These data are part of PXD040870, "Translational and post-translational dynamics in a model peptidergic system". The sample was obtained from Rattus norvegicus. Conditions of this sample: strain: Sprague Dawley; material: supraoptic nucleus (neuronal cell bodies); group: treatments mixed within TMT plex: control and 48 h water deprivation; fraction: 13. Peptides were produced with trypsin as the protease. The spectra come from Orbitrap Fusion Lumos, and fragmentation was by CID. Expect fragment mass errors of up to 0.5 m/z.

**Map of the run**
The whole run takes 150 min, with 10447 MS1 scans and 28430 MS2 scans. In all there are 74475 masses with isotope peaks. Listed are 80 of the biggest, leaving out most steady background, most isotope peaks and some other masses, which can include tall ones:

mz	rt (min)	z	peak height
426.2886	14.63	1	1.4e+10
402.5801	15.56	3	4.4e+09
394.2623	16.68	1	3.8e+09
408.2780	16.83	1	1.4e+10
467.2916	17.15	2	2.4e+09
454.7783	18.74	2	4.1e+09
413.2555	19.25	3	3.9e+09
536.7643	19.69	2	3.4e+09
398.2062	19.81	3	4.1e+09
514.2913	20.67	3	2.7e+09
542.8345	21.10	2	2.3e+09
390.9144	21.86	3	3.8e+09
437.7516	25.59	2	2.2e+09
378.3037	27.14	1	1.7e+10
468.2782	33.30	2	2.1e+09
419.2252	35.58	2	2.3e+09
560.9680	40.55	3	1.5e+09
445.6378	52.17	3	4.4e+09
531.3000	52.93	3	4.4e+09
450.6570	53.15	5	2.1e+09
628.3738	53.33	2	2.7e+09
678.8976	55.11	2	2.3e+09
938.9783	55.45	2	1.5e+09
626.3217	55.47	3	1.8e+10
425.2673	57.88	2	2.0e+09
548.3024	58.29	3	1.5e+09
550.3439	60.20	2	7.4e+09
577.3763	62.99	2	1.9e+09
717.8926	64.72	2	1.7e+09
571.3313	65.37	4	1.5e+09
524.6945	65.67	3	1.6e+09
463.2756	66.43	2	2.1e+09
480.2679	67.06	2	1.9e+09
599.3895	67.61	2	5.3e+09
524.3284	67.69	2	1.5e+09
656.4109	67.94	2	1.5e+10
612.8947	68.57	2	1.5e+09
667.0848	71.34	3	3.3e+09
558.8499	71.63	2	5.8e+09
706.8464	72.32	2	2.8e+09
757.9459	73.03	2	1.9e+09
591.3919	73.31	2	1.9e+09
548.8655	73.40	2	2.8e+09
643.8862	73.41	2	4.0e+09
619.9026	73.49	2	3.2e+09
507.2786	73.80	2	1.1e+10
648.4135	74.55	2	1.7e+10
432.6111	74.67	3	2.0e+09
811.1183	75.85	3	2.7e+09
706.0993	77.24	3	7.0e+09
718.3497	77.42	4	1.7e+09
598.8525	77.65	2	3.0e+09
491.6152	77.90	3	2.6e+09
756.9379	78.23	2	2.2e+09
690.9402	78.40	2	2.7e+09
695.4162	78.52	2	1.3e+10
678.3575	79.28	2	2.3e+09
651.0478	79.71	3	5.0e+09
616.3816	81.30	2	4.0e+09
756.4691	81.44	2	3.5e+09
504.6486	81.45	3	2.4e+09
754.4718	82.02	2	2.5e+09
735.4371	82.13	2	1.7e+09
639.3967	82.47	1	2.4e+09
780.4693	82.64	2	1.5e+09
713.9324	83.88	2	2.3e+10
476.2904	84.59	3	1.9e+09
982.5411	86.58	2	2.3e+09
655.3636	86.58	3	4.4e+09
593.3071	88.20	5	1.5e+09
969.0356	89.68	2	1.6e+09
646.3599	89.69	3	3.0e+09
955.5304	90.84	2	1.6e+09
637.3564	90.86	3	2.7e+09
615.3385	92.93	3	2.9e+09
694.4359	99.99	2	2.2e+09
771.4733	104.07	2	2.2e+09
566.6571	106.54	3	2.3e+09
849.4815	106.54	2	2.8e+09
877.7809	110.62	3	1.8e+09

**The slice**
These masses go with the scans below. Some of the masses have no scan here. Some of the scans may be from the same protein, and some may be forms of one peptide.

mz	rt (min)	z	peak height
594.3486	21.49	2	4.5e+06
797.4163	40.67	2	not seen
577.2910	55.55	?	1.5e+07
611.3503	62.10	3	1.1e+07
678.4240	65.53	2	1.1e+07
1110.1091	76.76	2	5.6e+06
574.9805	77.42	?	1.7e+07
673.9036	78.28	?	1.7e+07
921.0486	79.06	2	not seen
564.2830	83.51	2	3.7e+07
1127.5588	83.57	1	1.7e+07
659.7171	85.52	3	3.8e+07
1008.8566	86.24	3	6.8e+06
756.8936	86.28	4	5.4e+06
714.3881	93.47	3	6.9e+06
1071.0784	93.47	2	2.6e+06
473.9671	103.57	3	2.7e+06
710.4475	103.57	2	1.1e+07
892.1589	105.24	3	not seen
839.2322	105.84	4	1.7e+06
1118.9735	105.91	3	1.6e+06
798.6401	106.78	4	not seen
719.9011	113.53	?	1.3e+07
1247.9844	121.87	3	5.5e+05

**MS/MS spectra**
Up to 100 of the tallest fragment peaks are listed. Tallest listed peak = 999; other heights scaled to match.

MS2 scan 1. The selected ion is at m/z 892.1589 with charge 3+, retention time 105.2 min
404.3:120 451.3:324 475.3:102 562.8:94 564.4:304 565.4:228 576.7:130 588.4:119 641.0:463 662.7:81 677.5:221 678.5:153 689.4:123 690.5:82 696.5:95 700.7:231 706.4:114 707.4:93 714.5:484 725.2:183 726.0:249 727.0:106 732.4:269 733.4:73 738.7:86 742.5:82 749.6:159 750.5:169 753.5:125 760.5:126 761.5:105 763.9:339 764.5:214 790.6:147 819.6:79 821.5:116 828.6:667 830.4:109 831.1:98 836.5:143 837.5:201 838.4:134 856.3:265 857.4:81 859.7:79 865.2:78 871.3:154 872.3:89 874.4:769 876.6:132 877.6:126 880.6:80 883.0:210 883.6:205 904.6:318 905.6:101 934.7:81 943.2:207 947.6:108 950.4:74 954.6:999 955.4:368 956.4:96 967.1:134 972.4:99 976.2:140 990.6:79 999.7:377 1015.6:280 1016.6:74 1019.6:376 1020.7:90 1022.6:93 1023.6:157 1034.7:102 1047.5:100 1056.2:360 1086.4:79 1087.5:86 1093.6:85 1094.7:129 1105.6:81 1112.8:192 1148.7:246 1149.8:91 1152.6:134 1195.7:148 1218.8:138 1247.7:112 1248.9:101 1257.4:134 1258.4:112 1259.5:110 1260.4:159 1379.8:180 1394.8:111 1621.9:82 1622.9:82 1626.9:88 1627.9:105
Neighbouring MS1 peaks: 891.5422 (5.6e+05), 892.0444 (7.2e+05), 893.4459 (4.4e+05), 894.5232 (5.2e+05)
Marked peaks:
y1+ +K[+304.2071]	451.3
y2+ +L	564.4
y3+ +I	677.5
y4+ +L	790.6
y5+ +N	904.6
y6+ +N[+0.9840]	1019.6
y7+ +E	1148.7
y8+ +V	1247.7
y9+ +F	1394.8
y11++ +HQ	830.4
y13++ +PW	972.4
y16++ +GGN	1086.4
b5+	732.4
b7+ +PW	1015.6
b8+ +H	1152.6
b9++ +Q	641.0
b10++ +F	714.5
b11++ +V	763.9
b12++ +E	828.6
b14++ +N[+0.9840]N	943.2
b15++ +L	999.7
b16++ +I	1056.2
b12-H2O++	819.6
b15-H2O++	990.6
b17++ or y17-H2O++	1112.8
b5+ isotope	733.4
y5+ isotope	905.6
b7+ isotope	1016.6
y6+ isotope	1020.7
y7+ isotope	1149.8
y8+ isotope	1248.9
Top hit: [+304.2071]-QAGGNPWHQFVEN[+0.9840]NLILK[+304.2071]
Match probability: 55%
Other candidates: [+304.2071]-QAGGNPWHQFVENN[+0.9840]LILK[+304.2071] (confidence 40%)
From: 3-phosphoinositide-dependent protein kinase 1 (Pdpk1, O55173)

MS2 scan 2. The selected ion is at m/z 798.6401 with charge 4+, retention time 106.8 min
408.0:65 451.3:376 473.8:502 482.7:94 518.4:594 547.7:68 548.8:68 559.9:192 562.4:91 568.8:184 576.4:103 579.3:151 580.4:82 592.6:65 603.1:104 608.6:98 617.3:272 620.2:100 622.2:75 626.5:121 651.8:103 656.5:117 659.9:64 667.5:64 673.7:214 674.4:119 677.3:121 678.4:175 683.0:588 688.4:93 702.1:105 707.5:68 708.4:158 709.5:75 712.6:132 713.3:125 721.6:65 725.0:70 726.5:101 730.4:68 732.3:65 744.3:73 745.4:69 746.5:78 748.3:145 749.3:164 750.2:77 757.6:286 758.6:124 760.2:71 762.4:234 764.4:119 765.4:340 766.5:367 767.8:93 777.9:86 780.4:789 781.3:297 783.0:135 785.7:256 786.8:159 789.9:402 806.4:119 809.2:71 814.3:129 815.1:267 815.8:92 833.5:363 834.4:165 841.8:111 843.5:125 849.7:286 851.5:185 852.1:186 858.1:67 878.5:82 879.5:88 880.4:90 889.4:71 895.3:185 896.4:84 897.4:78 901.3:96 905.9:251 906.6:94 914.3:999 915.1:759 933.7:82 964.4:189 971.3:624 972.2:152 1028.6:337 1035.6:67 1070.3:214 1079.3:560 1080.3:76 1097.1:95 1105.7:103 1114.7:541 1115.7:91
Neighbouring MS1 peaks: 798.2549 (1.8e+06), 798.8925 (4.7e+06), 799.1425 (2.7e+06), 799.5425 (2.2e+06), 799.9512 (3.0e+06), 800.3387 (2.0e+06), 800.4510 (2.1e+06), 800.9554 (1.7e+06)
Marked peaks:
y5+	620.2
y6+ +E	749.3
y13++	914.3
y14++ +L	971.3
y15++ +D	1028.6
y16++ +T	1079.3
y17++ +A	1114.7
b3+ +[+304.2071]-SLG	562.4
b4+ +D	677.3
b5+ +S	764.4
b6+ +S	851.5
b7+ +L	964.4
b8+ +A	1035.6
b5-H2O+	746.5
b6-H2O+	833.5
y6+ isotope	750.2
b6-H2O+ isotope	834.4
Top hit: [+304.2071]-SLGDSSLATDLPSAK[+304.2071]EDFEEDNNE
Match probability: 99%
Other candidates: n/a
From: Ankyrin 2 (Ank2, A0A0G2KAS9)

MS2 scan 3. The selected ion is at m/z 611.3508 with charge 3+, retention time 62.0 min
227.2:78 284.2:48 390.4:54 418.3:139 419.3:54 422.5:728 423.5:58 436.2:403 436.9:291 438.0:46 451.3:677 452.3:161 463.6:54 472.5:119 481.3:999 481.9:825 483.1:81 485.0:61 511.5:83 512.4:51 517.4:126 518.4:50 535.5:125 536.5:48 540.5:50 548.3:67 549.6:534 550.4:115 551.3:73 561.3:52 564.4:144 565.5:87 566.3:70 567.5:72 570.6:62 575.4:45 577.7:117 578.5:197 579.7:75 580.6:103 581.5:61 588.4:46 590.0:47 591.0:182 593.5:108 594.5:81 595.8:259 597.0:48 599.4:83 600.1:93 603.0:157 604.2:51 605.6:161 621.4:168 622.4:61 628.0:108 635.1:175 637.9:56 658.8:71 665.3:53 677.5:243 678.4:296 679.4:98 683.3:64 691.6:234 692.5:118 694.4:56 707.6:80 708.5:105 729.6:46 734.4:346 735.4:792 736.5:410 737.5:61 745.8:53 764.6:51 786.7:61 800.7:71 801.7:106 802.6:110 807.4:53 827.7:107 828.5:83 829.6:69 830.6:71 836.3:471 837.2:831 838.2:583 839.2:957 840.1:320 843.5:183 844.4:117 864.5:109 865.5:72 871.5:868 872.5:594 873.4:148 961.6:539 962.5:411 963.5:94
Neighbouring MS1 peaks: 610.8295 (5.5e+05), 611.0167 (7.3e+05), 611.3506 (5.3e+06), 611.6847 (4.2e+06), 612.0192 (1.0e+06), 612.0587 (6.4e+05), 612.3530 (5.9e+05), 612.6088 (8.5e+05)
Marked peaks:
y1+ +K[+304.2071]	451.3
y2+ +L	564.4
y3+ +G	621.4
y4+ +G	678.4
y5+ +G	735.4
y6+ +E	864.5
y7+ +P	961.6
y7++	481.3
y9++ +GH	578.5
b1+ +[+304.2071]-I	418.3
b2+ +V	517.4
b3+ +C[+57.0215]	677.5
b4+ +G	734.4
b5+ +H	871.5
b5++	436.2
b10++	635.1
b11++ +L	691.6
a5+	843.5
y7-H2O++ or y11+++	472.5
b7++ or y8++	549.6
prec-H2O+++	605.6
b1+ isotope	419.3
y1+ isotope	452.3
b2+ isotope	518.4
y3+ isotope	622.4
y4+ isotope	679.4
y5+ isotope	736.5
y6+ isotope	865.5
b5+ isotope	872.5
y7+ isotope	962.5
Top hit: [+304.2071]-IVC[+57.0215]GHPEGGGLK[+304.2071]
Match probability: 99%
Other candidates: n/a
From: P-type phospholipid transporter (Abca1, A0A8I5ZLK5)

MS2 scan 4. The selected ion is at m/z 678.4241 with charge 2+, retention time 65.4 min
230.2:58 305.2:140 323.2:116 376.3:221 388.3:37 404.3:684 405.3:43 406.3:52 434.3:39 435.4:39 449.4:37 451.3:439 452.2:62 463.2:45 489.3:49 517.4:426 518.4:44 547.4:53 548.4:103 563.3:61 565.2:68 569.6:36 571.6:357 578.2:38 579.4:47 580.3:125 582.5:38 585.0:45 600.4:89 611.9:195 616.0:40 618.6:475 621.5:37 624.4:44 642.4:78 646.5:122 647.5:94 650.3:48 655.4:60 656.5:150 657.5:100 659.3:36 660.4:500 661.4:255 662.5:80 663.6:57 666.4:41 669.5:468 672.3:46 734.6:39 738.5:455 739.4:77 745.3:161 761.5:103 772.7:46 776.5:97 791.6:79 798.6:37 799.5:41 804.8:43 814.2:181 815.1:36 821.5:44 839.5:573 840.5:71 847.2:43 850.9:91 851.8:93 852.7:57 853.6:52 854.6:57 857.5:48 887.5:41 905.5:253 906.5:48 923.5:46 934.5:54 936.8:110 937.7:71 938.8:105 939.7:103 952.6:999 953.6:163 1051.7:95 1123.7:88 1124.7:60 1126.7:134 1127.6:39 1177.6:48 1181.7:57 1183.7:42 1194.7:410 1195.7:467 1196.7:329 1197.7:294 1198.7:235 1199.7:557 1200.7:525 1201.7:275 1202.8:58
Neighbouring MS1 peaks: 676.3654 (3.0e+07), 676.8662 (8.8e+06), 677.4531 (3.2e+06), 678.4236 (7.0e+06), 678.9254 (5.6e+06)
Marked peaks:
y1+ +K[+304.2071]	451.3
y2+ +E	580.3
y4+ +GT	738.5
y5+ +T	839.5
y6+ +L	952.6
b1+ +[+304.2071]-V	404.3
b2+ +L	517.4
b3+ +T	618.6
b5+ +GT	776.5
b6+ +E	905.5
y1-NH3+	434.3
y2-NH3+	563.3
y5-H2O+	821.5
y6-H2O+	934.5
b3-H2O+	600.4
b6-H2O+	887.5
a1+	376.3
a2+	489.3
prec-H2O++	669.5
b1+ isotope	405.3
y1+ isotope	452.2
b2+ isotope	518.4
y4+ isotope	739.4
y5+ isotope	840.5
b6+ isotope	906.5
y6+ isotope	953.6
Top hit: [+304.2071]-VLTGTEK[+304.2071]
Match probability: 95%
Other candidates: n/a
From: P-type phospholipid transporter (Abca1, A0A8I5ZLK5)

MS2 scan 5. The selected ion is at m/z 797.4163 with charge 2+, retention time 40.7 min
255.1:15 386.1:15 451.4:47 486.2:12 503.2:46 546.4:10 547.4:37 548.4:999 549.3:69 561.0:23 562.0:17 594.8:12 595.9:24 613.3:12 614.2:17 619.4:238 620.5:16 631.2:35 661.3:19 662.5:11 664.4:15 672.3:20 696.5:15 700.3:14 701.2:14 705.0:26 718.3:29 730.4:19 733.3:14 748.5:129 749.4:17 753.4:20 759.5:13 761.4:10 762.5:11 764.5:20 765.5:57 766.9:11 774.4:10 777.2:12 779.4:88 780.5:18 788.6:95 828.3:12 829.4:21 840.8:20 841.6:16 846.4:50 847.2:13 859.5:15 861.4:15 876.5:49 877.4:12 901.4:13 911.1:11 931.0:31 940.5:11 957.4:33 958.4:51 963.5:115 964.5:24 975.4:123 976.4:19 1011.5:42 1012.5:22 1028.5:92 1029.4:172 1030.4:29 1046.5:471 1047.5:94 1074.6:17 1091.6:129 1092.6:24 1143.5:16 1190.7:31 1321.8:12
Marked peaks:
y1+ +K[+304.2071]	451.4
y2+ +P	548.4
y3+ +A	619.4
y4+ +E	748.5
y5+ +Q	876.5
y6+ +S	963.5
y7+ +Q	1091.6
y8+ +V	1190.7
y8++	595.9
y10++ +SM	705.0
b5+	503.2
b6+ +Q	631.2
b7+ +S	718.3
b8+ +Q	846.4
b9+ +E	975.4
b10+ +A	1046.5
b8-NH3+	829.4
b9-H2O+	957.4
b9-NH3+	958.4
b10-H2O+	1028.5
b10-NH3+	1029.4
prec-H2O++	788.6
y2+ isotope	549.3
y3+ isotope	620.5
y4+ isotope	749.4
b8+ isotope	847.2
y5+ isotope	877.4
y6+ isotope	964.5
b9+ isotope	976.4
b10-NH3+ isotope	1030.4
b10+ isotope	1047.5
y7+ isotope	1092.6
Top hit: NASMVQSQEAPK[+304.2071]
Match probability: 99%
Other candidates: n/a
From: Ribosome-binding protein 1 (Rrbp1, F1M853)

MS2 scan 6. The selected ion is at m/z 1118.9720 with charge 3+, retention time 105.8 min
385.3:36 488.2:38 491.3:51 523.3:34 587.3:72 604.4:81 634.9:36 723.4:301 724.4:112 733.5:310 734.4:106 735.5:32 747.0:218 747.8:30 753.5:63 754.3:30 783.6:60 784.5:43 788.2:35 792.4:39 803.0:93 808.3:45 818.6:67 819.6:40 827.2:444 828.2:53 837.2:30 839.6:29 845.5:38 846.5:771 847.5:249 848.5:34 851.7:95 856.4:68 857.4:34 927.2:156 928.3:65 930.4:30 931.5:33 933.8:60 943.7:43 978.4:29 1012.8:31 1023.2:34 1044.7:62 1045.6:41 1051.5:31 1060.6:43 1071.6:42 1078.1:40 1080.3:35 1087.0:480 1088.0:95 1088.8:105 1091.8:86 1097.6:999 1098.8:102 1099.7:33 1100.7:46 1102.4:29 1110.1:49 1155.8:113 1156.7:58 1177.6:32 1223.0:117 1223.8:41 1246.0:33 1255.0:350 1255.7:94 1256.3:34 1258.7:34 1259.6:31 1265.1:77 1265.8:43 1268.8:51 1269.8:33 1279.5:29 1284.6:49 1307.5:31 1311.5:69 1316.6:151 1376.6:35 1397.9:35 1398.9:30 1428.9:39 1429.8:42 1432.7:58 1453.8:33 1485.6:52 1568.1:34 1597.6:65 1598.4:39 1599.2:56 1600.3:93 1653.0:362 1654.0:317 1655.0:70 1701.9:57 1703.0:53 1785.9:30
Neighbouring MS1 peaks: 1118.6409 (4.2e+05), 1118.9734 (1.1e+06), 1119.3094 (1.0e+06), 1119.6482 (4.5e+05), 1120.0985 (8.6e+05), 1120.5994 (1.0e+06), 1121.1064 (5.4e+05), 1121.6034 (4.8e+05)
Marked peaks:
y3+ +PIR	385.3
y6+ +PQI	723.4
y7+ +K[+304.2071]	1155.8
y8+ +I	1268.8
y8++	634.9
y9+ +E	1397.9
y12+ +PSA	1653.0
y12++	827.2
y16++	1071.6
y17+++ +P	747.0
y20++ +PTA	1255.0
b2+ +[+304.2071]-SV	491.3
b3+ +I	604.4
b4+ +E	733.5
b5+ +I	846.5
b7+ +PT	1044.7
b13+	1701.9
b13++	851.7
b19++	1316.6
b21++ +PQ	1428.9
b8-H2O+	1097.6
y6+ isotope	724.4
b4+ isotope	734.4
b5+ isotope	847.5
b7+ isotope	1045.6
b8-H2O+ isotope	1098.8
y7+ isotope	1156.7
y8+ isotope	1269.8
y9+ isotope	1398.9
y12+ isotope	1654.0
b13+ isotope	1703.0
Top hit: [+304.2071]-SVIEIPTAPM[+15.9949]ENVPSAEIK[+304.2071]PQIPIR via the M+1 peak
Match probability: 80%
Other candidates: n/a
From: Ankyrin 2 (Ank2, A0A0G2KAS9), if the peptide is right

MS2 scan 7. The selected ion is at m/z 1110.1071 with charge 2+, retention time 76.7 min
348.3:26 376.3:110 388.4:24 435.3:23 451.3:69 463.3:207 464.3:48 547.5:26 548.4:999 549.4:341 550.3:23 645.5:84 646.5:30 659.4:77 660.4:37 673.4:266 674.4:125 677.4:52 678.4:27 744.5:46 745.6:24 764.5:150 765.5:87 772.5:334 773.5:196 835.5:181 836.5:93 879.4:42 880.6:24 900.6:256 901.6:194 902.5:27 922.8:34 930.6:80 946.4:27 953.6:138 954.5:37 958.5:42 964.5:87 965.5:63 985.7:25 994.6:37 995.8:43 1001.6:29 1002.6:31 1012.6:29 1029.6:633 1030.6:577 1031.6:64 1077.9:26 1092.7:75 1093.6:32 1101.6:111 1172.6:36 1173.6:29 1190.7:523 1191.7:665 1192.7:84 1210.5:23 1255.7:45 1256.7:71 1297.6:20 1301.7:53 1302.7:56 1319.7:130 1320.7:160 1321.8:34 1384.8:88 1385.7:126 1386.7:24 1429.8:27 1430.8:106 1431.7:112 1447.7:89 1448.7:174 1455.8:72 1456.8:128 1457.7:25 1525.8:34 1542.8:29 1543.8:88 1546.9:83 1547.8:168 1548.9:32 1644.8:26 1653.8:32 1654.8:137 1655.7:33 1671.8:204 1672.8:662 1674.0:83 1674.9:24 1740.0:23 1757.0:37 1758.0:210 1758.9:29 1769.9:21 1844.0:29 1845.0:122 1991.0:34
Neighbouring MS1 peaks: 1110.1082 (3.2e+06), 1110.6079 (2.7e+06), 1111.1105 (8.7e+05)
Marked peaks:
y1+ +K[+304.2071]	451.3
y2+ +P	548.4
y3+ +E	677.4
y4+ +S	764.5
y5+ +A	835.5
y6+ +E	964.5
y7++ +E	547.5
y8+ +P	1190.7
y9+ +E	1319.7
y10+ +Q	1447.7
y11+ +V	1546.9
y13+ +PI	1757.0
y14+ +S	1844.0
b1+ +[+304.2071]-A	376.3
b2+ +S	463.3
b4+ +PI	673.4
b5+ +V	772.5
b6+ +Q	900.6
b7+ +E	1029.6
b9+ +PE	1255.7
b10+ +E	1384.8
b11+ +A	1455.8
b12+ +S	1542.8
b13+ +E	1671.8
y3-H2O+	659.4
y6-H2O+	946.4
y8-H2O+	1172.6
y9-H2O+	1301.7
y9-NH3+	1302.7
y10-H2O+	1429.8
y10-NH3+	1430.8
y13-NH3+	1740.0
b7-NH3+	1012.6
b12-NH3+	1525.8
b13-H2O+	1653.8
b13-NH3+	1654.8
a1+	348.3
a2+	435.3
a4+	645.5
a5+	744.5
a7+	1001.6
b2+ isotope	464.3
y2+ isotope	549.4
b4+ isotope	674.4
y3+ isotope	678.4
y4+ isotope	765.5
b5+ isotope	773.5
y5+ isotope	836.5
y6+ isotope	965.5
y10-NH3+ isotope	1431.7
b13-NH3+ isotope	1655.7
Top hit: [+304.2071]-ASPIVQEPEEASEPK[+304.2071]
Match probability: 99%
Other candidates: n/a
From: Ankyrin 2 (Ank2, A0A0G2KAS9)

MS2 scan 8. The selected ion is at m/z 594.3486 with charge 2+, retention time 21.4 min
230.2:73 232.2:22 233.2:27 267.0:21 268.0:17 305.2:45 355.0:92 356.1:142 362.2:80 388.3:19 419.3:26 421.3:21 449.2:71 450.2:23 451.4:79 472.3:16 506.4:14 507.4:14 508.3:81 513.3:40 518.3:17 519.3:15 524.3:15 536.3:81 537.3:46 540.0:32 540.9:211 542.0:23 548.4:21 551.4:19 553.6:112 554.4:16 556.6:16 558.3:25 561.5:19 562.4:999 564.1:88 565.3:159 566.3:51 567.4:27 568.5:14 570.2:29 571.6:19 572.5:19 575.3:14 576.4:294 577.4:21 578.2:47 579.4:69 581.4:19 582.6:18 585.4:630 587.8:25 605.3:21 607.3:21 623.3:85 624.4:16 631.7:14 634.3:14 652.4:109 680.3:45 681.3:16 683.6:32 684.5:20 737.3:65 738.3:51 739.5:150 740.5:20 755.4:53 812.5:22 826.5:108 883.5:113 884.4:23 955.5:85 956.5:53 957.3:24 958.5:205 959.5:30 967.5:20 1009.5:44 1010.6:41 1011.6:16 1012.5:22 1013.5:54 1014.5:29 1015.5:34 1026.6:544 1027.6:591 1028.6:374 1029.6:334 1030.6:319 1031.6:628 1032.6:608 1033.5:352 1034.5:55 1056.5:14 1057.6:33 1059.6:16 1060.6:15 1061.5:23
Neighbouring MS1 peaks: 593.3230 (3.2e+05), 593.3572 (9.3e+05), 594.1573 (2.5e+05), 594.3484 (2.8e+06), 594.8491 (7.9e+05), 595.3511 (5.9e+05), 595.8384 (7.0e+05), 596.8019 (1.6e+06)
Marked peaks:
y1+ +K[+304.2071]	451.4
y3+ +GG	565.3
y4+ +S	652.4
y5+ +S	739.5
y6+ +S	826.5
b1+ +[+304.2071]-G	362.2
b2+ +S	449.2
b3+ +S	536.3
b4+ +S	623.3
b5+ +G	680.3
b6+ +G	737.3
y3-NH3+	548.4
b4-H2O+	605.3
a2+	421.3
a3+ or y2+	508.3
prec-H2O++	585.4
b2+ isotope	450.2
y3+ isotope	566.3
b4+ isotope	624.4
b5+ isotope	681.3
y5+ isotope	740.5
Top hit: [+304.2071]-GSSSGGK[+304.2071]
Match probability: 90%
Other candidates: n/a
From: Telomerase-binding protein EST1A (Smg6, A6HGP2)

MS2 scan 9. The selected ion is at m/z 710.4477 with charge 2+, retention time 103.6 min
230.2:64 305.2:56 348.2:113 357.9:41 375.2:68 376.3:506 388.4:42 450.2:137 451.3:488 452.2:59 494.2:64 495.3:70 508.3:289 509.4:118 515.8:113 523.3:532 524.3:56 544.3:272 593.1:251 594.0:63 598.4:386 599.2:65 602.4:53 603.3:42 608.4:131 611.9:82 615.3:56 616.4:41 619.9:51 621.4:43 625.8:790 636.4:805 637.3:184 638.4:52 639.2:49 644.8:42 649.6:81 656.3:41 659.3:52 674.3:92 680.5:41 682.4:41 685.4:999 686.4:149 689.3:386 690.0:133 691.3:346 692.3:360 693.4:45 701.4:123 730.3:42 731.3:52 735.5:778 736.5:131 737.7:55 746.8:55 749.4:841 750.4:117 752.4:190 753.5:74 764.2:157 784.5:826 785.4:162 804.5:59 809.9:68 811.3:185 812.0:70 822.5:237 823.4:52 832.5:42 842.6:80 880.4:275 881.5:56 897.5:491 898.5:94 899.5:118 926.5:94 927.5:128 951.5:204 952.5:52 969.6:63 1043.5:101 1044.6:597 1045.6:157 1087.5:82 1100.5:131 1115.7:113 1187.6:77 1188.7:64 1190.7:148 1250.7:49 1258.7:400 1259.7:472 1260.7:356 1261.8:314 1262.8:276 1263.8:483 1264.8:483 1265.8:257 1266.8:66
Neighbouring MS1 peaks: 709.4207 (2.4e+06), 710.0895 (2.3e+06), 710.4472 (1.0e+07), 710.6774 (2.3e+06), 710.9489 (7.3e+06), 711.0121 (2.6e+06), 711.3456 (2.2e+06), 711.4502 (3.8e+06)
Marked peaks:
y1+ +K[+304.2071]	451.3
y2+ +F	598.4
y3+ +S	685.4
y4+ +V	784.5
y5+ +I	897.5
y6+ +F	1044.6
b1+ +[+304.2071]-A	376.3
b2+ +F	523.3
b3+ +I	636.4
b4+ +V	735.5
b5+ +S	822.5
b6+ +F	969.6
b5-H2O+	804.5
b6-H2O+	951.5
a1+	348.2
a2+	495.3
a3+	608.4
prec-H2O++	701.4
y1+ isotope	452.2
b2+ isotope	524.3
y2+ isotope	599.2
b3+ isotope	637.3
y3+ isotope	686.4
b4+ isotope	736.5
y4+ isotope	785.4
b5+ isotope	823.4
y5+ isotope	898.5
b6-H2O+ isotope	952.5
y6+ isotope	1045.6
Top hit: [+304.2071]-AFIVSFK[+304.2071]
Match probability: 99%
Other candidates: n/a
From: Phosphopantothenate--cysteine ligase (Ppcs, D4A6X7)

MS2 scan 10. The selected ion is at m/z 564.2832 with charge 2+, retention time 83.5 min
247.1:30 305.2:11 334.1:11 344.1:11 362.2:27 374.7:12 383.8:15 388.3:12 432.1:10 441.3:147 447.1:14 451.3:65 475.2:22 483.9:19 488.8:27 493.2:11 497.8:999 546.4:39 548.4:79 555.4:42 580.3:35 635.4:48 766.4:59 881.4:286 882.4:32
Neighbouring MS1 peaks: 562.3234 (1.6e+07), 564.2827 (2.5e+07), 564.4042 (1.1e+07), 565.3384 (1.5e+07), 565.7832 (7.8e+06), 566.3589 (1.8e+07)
Marked peaks:
y2+ +LD	247.1
y5+ +SMD	580.3
b3+ +[+304.2071]-GSV	548.4
b4+ +S	635.4
b6+ +MD	881.4
y4-H2O+	475.2
prec-H2O++	555.4
b6+ isotope	882.4
Top hit: [+304.2071]-GSVSMDLD
Match probability: 99%
Other candidates: n/a
From: Heat shock protein 105 kDa (Hsph1, Q66HA8)

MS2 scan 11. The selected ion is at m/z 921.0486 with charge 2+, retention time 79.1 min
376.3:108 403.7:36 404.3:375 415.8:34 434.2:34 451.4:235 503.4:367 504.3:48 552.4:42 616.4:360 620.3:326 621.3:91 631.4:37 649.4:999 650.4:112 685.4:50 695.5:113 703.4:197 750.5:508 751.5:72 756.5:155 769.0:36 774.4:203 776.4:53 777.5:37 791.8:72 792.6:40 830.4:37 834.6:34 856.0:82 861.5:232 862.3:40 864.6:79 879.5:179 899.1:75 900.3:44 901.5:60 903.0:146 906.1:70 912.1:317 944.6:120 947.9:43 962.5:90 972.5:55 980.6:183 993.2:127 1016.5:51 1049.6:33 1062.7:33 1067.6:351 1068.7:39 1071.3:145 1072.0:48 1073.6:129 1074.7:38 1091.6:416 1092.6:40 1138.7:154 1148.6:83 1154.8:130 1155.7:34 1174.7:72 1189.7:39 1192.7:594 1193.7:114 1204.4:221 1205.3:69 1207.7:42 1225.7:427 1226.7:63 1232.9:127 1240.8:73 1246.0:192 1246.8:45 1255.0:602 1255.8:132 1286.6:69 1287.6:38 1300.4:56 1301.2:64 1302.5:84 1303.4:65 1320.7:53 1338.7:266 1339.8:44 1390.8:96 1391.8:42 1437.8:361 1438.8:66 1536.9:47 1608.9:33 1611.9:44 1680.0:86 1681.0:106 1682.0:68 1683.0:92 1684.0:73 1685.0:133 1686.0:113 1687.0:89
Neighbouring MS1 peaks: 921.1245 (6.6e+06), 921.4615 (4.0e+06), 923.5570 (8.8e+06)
Marked peaks:
y1+ +K[+304.2071]	451.4
y2+ +T	552.4
y3+ +P	649.4
y4+ +T	750.5
y5+ +E	879.5
y6+ +T	980.6
y7+ +S	1067.6
y8+ +A	1138.7
y9+ +S	1225.7
y10+ +I	1338.7
y11+ +V	1437.8
b1+ +[+304.2071]-V	404.3
b2+ +V	503.4
b3+ +I	616.4
b4+ +S	703.4
b5+ +A	774.4
b8+ +STE	1091.6
b9+ +T	1192.7
b11+ +PT	1390.8
y3-H2O+	631.4
y7-H2O+	1049.6
y9-H2O+	1207.7
y10-H2O+	1320.7
b4-H2O+	685.4
b5-H2O+	756.5
b7-H2O+	944.6
b8-H2O+	1073.6
b9-H2O+	1174.7
a1+	376.3
b6+ or y5-H2O+	861.5
b7+ or y6-H2O+	962.5
prec-H2O++	912.1
b2+ isotope	504.3
y3+ isotope	650.4
y4+ isotope	751.5
y7+ isotope	1068.7
b8-H2O+ isotope	1074.7
b8+ isotope	1092.6
b9+ isotope	1193.7
y9+ isotope	1226.7
y10+ isotope	1339.8
b11+ isotope	1391.8
y11+ isotope	1438.8
Top hit: [+304.2071]-VVISASTETPTK[+304.2071]
Match probability: 99%
Other candidates: n/a
From: Ankyrin 2 (Ank2, A0A0G2KAS9)

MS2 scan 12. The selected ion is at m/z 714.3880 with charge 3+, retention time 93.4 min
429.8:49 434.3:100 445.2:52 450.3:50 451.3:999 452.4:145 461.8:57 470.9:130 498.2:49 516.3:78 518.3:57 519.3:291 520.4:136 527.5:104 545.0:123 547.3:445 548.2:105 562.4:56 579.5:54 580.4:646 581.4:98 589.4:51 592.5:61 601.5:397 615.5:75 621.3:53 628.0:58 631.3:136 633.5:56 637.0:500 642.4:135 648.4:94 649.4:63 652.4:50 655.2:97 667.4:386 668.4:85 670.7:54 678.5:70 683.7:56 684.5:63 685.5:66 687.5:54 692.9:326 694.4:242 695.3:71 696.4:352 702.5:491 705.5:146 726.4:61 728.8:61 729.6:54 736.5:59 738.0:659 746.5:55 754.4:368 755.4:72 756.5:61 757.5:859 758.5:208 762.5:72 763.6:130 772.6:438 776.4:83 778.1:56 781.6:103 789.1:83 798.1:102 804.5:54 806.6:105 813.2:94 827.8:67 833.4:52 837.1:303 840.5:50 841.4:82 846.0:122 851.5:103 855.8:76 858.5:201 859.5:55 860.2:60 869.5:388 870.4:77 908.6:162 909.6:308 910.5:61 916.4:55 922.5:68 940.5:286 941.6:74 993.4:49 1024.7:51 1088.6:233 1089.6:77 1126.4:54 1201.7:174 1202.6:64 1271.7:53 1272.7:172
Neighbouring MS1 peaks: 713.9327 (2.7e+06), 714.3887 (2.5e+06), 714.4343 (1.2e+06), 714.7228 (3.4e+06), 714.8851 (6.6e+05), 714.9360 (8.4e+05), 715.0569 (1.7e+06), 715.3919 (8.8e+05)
Marked peaks:
y1+ +K[+304.2071]	451.3
y2+ +E	580.4
y3+ +S	667.4
y4+ +S	754.4
y5+ +D	869.5
y6+ +A	940.5
y6++	470.9
y7++ +I	527.5
y9++ +N[+0.9840]D	642.4
y10++ +T	692.9
y12++ +PI	798.1
b2+ +[+304.2071]-EL	547.3
b4+ +PI	757.5
b5+ +T	858.5
b7+ +N[+0.9840]D	1088.6
b7++	545.0
b8+ +I	1201.7
b8++	601.5
b9+ +A	1272.7
b9++	637.0
b10++ +D	694.4
b11++ +S	738.0
b12++ +S	781.6
y2-H2O+	562.4
y5-H2O+	851.5
y6-H2O+	922.5
b5-H2O+	840.5
b12-H2O++	772.6
b13-H2O++	837.1
a2+	519.3
b1+ or y1-NH3+	434.3
y1+ isotope	452.4
b2+ isotope	548.2
y2+ isotope	581.4
y3+ isotope	668.4
y4+ isotope	755.4
b4+ isotope	758.5
b5+ isotope	859.5
y5+ isotope	870.4
y6+ isotope	941.6
b7+ isotope	1089.6
b8+ isotope	1202.6
Top hit: [+304.2071]-ELPITN[+0.9840]DIADSSEK[+304.2071]
Match probability: 95%
Other candidates: n/a
From: Ankyrin 2 (Ank2, A0A0G2KAS9)

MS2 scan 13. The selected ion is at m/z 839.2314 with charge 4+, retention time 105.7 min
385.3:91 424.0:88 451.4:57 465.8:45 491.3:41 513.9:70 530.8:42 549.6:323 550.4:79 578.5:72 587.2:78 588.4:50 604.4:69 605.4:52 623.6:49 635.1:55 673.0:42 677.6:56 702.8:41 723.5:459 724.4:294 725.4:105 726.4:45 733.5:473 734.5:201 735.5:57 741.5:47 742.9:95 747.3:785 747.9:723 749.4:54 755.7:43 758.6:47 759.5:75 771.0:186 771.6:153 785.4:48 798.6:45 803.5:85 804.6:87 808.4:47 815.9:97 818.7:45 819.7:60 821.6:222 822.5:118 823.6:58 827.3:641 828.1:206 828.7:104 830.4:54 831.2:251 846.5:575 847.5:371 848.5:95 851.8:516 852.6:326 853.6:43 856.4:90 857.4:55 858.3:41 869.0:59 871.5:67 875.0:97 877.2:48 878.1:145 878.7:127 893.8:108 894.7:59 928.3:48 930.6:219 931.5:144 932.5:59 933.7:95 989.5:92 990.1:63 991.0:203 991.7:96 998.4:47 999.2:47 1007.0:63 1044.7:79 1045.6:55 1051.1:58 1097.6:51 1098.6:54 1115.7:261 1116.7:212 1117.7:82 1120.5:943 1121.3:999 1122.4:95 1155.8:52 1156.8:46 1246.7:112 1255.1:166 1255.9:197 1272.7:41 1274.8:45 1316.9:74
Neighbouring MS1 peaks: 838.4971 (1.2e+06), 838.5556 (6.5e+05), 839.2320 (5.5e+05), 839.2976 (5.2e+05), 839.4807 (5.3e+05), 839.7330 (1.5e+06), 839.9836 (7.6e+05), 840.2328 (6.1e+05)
Marked peaks:
y3+ +PIR	385.3
y6+ +PQI	723.5
y12++	827.3
y14++ +NV	933.7
y17++ +PM[+15.9949]E	1120.5
y17+++	747.3
y18+++ +A	771.0
y19+++ +T	804.6
y20++ +P	1255.1
b2+ +[+304.2071]-SV	491.3
b3+ +I	604.4
b4+ +E	733.5
b5+ +I	846.5
b7+ +PT	1044.7
b8+ +A	1115.7
b13++	851.8
b5-H2O+	828.7
b8-H2O+	1097.6
b4+ isotope	734.5
b5+ isotope	847.5
b7+ isotope	1045.6
b8+ isotope	1116.7
Top hit: [+304.2071]-SVIEIPTAPM[+15.9949]ENVPSAEIK[+304.2071]PQIPIR
Match probability: 99%
Other candidates: n/a
From: Ankyrin 2 (Ank2, A0A0G2KAS9)

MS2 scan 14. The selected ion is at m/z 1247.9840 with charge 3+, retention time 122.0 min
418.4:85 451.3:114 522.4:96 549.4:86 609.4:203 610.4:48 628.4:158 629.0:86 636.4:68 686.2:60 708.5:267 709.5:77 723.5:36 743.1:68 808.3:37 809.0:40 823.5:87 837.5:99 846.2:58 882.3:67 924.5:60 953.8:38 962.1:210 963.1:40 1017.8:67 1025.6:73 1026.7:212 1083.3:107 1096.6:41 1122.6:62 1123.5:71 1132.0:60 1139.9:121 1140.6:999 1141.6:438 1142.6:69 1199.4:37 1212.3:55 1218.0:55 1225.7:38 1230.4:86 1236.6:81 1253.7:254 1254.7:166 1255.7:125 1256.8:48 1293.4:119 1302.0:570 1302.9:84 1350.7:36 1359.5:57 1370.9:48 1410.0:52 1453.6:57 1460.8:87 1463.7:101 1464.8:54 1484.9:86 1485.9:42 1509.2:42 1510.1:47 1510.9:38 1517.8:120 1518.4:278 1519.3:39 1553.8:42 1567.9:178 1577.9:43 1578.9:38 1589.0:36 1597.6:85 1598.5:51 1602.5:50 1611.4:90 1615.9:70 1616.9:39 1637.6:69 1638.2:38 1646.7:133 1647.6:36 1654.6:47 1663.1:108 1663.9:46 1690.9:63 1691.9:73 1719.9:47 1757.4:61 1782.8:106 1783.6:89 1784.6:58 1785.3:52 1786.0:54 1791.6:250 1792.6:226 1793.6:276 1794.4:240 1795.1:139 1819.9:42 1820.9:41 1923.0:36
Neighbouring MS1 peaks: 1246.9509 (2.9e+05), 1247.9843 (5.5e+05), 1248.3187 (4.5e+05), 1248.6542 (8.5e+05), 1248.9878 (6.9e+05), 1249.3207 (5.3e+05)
Marked peaks:
y1+ +K[+304.2071]	451.3
y2+ +A	522.4
y3+ +S	609.4
y4+ +V	708.5
y5+ +D	823.5
y6++ +K[+304.2071]	628.4
y7+ +D	1370.9
y8+ +N	1484.9
y8++	743.1
y9+ +M	1615.9
y11+ +C[+57.0215]F	1923.0
y11++	962.1
y12++ +E	1026.7
y13++ +I	1083.3
y17++	1302.0
y22++	1553.8
y23++ +S	1597.6
y24++ +M	1663.1
b1+ +[+304.2071]-L	418.4
b2+ +M	549.4
b3+ +S	636.4
b4+ +S	723.5
b5+ +N	837.5
b6+ +S	924.5
b7+ +T	1025.6
b8+ +D	1140.6
b9+ +L	1253.7
b10+ +P	1350.7
b11+ +L	1463.7
b12+ +N	1577.9
b13+ +I	1690.9
b13++	846.2
b14+ +E	1819.9
b21++	1517.8
b24++ +VSA	1646.7
b8-H2O+	1122.6
b8-NH3+	1123.5
b9-NH3+	1236.6
a9+	1225.7
y3+ isotope	610.4
y4+ isotope	709.5
b8+ isotope	1141.6
b9+ isotope	1254.7
b11+ isotope	1464.8
y8+ isotope	1485.9
b12+ isotope	1578.9
y9+ isotope	1616.9
b13+ isotope	1691.9
b14+ isotope	1820.9
Top hit: [+304.2071]-LMSSNSTDLPLNIEC[+57.0215]FMNDK[+304.2071]DVSAK[+304.2071]
Match probability: 99%
Other candidates: n/a
From: Heat shock protein 105 kDa (Hsph1, Q66HA8)

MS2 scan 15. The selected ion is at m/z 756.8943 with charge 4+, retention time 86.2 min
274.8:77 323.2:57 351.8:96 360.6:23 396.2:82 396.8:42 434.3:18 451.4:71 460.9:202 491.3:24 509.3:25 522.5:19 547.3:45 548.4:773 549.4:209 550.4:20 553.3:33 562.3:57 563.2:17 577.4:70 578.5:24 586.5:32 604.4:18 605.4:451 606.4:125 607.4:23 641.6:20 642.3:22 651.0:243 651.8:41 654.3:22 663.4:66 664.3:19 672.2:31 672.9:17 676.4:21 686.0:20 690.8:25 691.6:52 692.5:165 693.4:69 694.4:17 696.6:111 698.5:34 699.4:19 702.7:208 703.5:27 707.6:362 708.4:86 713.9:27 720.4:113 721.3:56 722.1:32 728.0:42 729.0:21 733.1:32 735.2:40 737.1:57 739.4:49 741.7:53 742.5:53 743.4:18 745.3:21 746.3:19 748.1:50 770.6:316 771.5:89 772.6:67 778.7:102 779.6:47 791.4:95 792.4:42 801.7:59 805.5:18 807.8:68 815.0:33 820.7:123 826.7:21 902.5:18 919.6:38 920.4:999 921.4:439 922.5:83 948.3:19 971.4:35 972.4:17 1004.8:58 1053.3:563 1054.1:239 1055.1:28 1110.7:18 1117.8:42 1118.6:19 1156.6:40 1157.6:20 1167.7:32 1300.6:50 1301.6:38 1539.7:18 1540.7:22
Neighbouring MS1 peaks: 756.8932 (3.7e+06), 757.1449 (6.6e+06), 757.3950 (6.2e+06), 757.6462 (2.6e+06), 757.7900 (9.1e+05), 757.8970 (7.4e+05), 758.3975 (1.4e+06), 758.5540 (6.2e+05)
Marked peaks:
y1+ +K[+304.2071]	451.4
y2+ +P	548.4
y3+ +G	605.4
y4+ +S	692.5
y5+ +L	805.5
y17++	1053.3
b2+ +[+304.2071]-EG	491.3
b3+ +A	562.3
b4+ +T	663.4
b5+ +G	720.4
b6+ +A	791.4
b6++	396.2
b7+ +E	920.4
b7++	460.9
y2+ isotope	549.4
b3+ isotope	563.2
y3+ isotope	606.4
b4+ isotope	664.3
y4+ isotope	693.4
b5+ isotope	721.3
b6+ isotope	792.4
b7+ isotope	921.4
Top hit: [+304.2071]-EGATGAEPPQTETTSESLELSGPK[+304.2071]
Match probability: 99%
Other candidates: n/a
From: Ankyrin 2 (Ank2, A0A0G2KAS9)

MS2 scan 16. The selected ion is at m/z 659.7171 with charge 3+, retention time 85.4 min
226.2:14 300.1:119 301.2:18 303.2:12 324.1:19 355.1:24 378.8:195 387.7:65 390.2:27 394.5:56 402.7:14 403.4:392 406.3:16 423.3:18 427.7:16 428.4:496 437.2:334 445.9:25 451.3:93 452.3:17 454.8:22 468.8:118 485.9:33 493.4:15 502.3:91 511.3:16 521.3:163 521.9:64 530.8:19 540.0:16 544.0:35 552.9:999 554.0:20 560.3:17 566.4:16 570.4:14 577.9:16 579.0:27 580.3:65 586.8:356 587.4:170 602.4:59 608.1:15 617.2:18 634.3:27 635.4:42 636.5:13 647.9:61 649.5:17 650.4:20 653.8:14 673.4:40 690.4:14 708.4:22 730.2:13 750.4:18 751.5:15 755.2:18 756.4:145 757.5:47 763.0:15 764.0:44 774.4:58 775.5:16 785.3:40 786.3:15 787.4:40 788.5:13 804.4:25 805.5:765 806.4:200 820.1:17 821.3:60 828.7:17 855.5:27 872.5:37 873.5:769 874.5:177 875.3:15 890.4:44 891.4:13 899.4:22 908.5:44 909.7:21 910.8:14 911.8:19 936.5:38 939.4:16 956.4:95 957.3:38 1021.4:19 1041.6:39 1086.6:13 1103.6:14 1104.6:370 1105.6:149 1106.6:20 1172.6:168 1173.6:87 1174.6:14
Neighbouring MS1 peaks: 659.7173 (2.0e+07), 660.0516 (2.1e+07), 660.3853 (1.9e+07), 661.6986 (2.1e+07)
Marked peaks:
y1+ +K[+304.2071]	451.3
y2+ +E	580.3
y3+ +Q	708.4
y4+ +P	805.5
y4++	403.4
y5+ +M	936.5
y5++	468.8
y7+ +PA	1104.6
y7++	552.9
b4+	673.4
b5+ +T	774.4
b6+ +V	873.5
b6++	437.2
b7++ +P	485.9
b8+ +A	1041.6
b8++	521.3
b9+ +M	1172.6
b9++	586.8
b10++ +P	635.4
b12++ +QE	764.0
y4-H2O+	787.4
b5-H2O+	756.4
b6-H2O+	855.5
b6-H2O++	428.4
y1+ isotope	452.3
b5-H2O+ isotope	757.5
b5+ isotope	775.5
y4-H2O+ isotope	788.5
y4+ isotope	806.4
b6+ isotope	874.5
y7+ isotope	1105.6
b9+ isotope	1173.6
Top hit: [+304.2071]-TPVATVPAMPQEK[+304.2071]
Match probability: 99%
Other candidates: n/a
From: Ribosome-binding protein 1 (Rrbp1, F1M853)

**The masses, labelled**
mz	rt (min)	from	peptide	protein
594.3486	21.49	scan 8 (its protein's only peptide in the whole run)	[+304.2071]-GSSSGGK[+304.2071]	Smg6 (rests on one peptide)
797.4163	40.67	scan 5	NASMVQSQEAPK[+304.2071]	Rrbp1
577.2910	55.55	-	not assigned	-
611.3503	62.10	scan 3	[+304.2071]-IVC[+57.0215]GHPEGGGLK[+304.2071]	Abca1
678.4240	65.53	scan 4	[+304.2071]-VLTGTEK[+304.2071]	Abca1
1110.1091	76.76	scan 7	[+304.2071]-ASPIVQEPEEASEPK[+304.2071]	Ank2
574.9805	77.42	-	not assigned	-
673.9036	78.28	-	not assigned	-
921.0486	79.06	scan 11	[+304.2071]-VVISASTETPTK[+304.2071]	Ank2
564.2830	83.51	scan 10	[+304.2071]-GSVSMDLD	Hsph1
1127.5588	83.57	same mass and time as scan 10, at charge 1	[+304.2071]-GSVSMDLD	Hsph1
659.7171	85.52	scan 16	[+304.2071]-TPVATVPAMPQEK[+304.2071]	Rrbp1
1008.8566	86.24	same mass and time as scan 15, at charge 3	[+304.2071]-EGATGAEPPQTETTSESLELSGPK[+304.2071]	Ank2
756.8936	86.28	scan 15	[+304.2071]-EGATGAEPPQTETTSESLELSGPK[+304.2071]	Ank2
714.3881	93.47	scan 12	[+304.2071]-ELPITN[+0.9840]DIADSSEK[+304.2071]	Ank2
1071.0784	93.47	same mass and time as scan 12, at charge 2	[+304.2071]-ELPITN[+0.9840]DIADSSEK[+304.2071]	Ank2
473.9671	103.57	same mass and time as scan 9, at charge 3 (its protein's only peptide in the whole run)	[+304.2071]-AFIVSFK[+304.2071]	Ppcs (rests on one peptide)
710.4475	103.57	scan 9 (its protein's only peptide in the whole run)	[+304.2071]-AFIVSFK[+304.2071]	Ppcs (rests on one peptide)
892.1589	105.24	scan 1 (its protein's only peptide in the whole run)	[+304.2071]-QAGGNPWHQFVEN[+0.9840]NLILK[+304.2071] (site uncertain)	Pdpk1 (rests on one peptide)
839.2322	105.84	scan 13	[+304.2071]-SVIEIPTAPM[+15.9949]ENVPSAEIK[+304.2071]PQIPIR	Ank2
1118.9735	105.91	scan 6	[+304.2071]-SVIEIPTAPM[+15.9949]ENVPSAEIK[+304.2071]PQIPIR via the M+1 peak (uncertain)	Ank2, if the peptide is right
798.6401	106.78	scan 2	[+304.2071]-SLGDSSLATDLPSAK[+304.2071]EDFEEDNNE	Ank2
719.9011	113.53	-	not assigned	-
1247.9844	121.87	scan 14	[+304.2071]-LMSSNSTDLPLNIEC[+57.0215]FMNDK[+304.2071]DVSAK[+304.2071]	Hsph1

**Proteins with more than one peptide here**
- Scans 2, 7, 11, 12, 13 and 15: 6 peptides of Ankyrin 2 (Ank2, A0A0G2KAS9). These scans cover residues 2295-2308, 3160-3183, 3215-3226, 3290-3314, 3817-3831 and 3990-4013 of its 4013 residues. Scan 6 may belong here too.
- Scans 3 and 4: 2 peptides of P-type phospholipid transporter (Abca1, A0A8I5ZLK5). These scans cover residues 307-318 and 607-613 of its 2263 residues.
- Scans 5 and 16: 2 peptides of Ribosome-binding protein 1 (Rrbp1, F1M853). These scans cover residues 119-131 and 661-672 of its 1453 residues.
- Scans 10 and 14: 2 peptides of Heat shock protein 105 kDa (Hsph1, Q66HA8). These scans cover residues 276-300 and 851-858 of its 858 residues.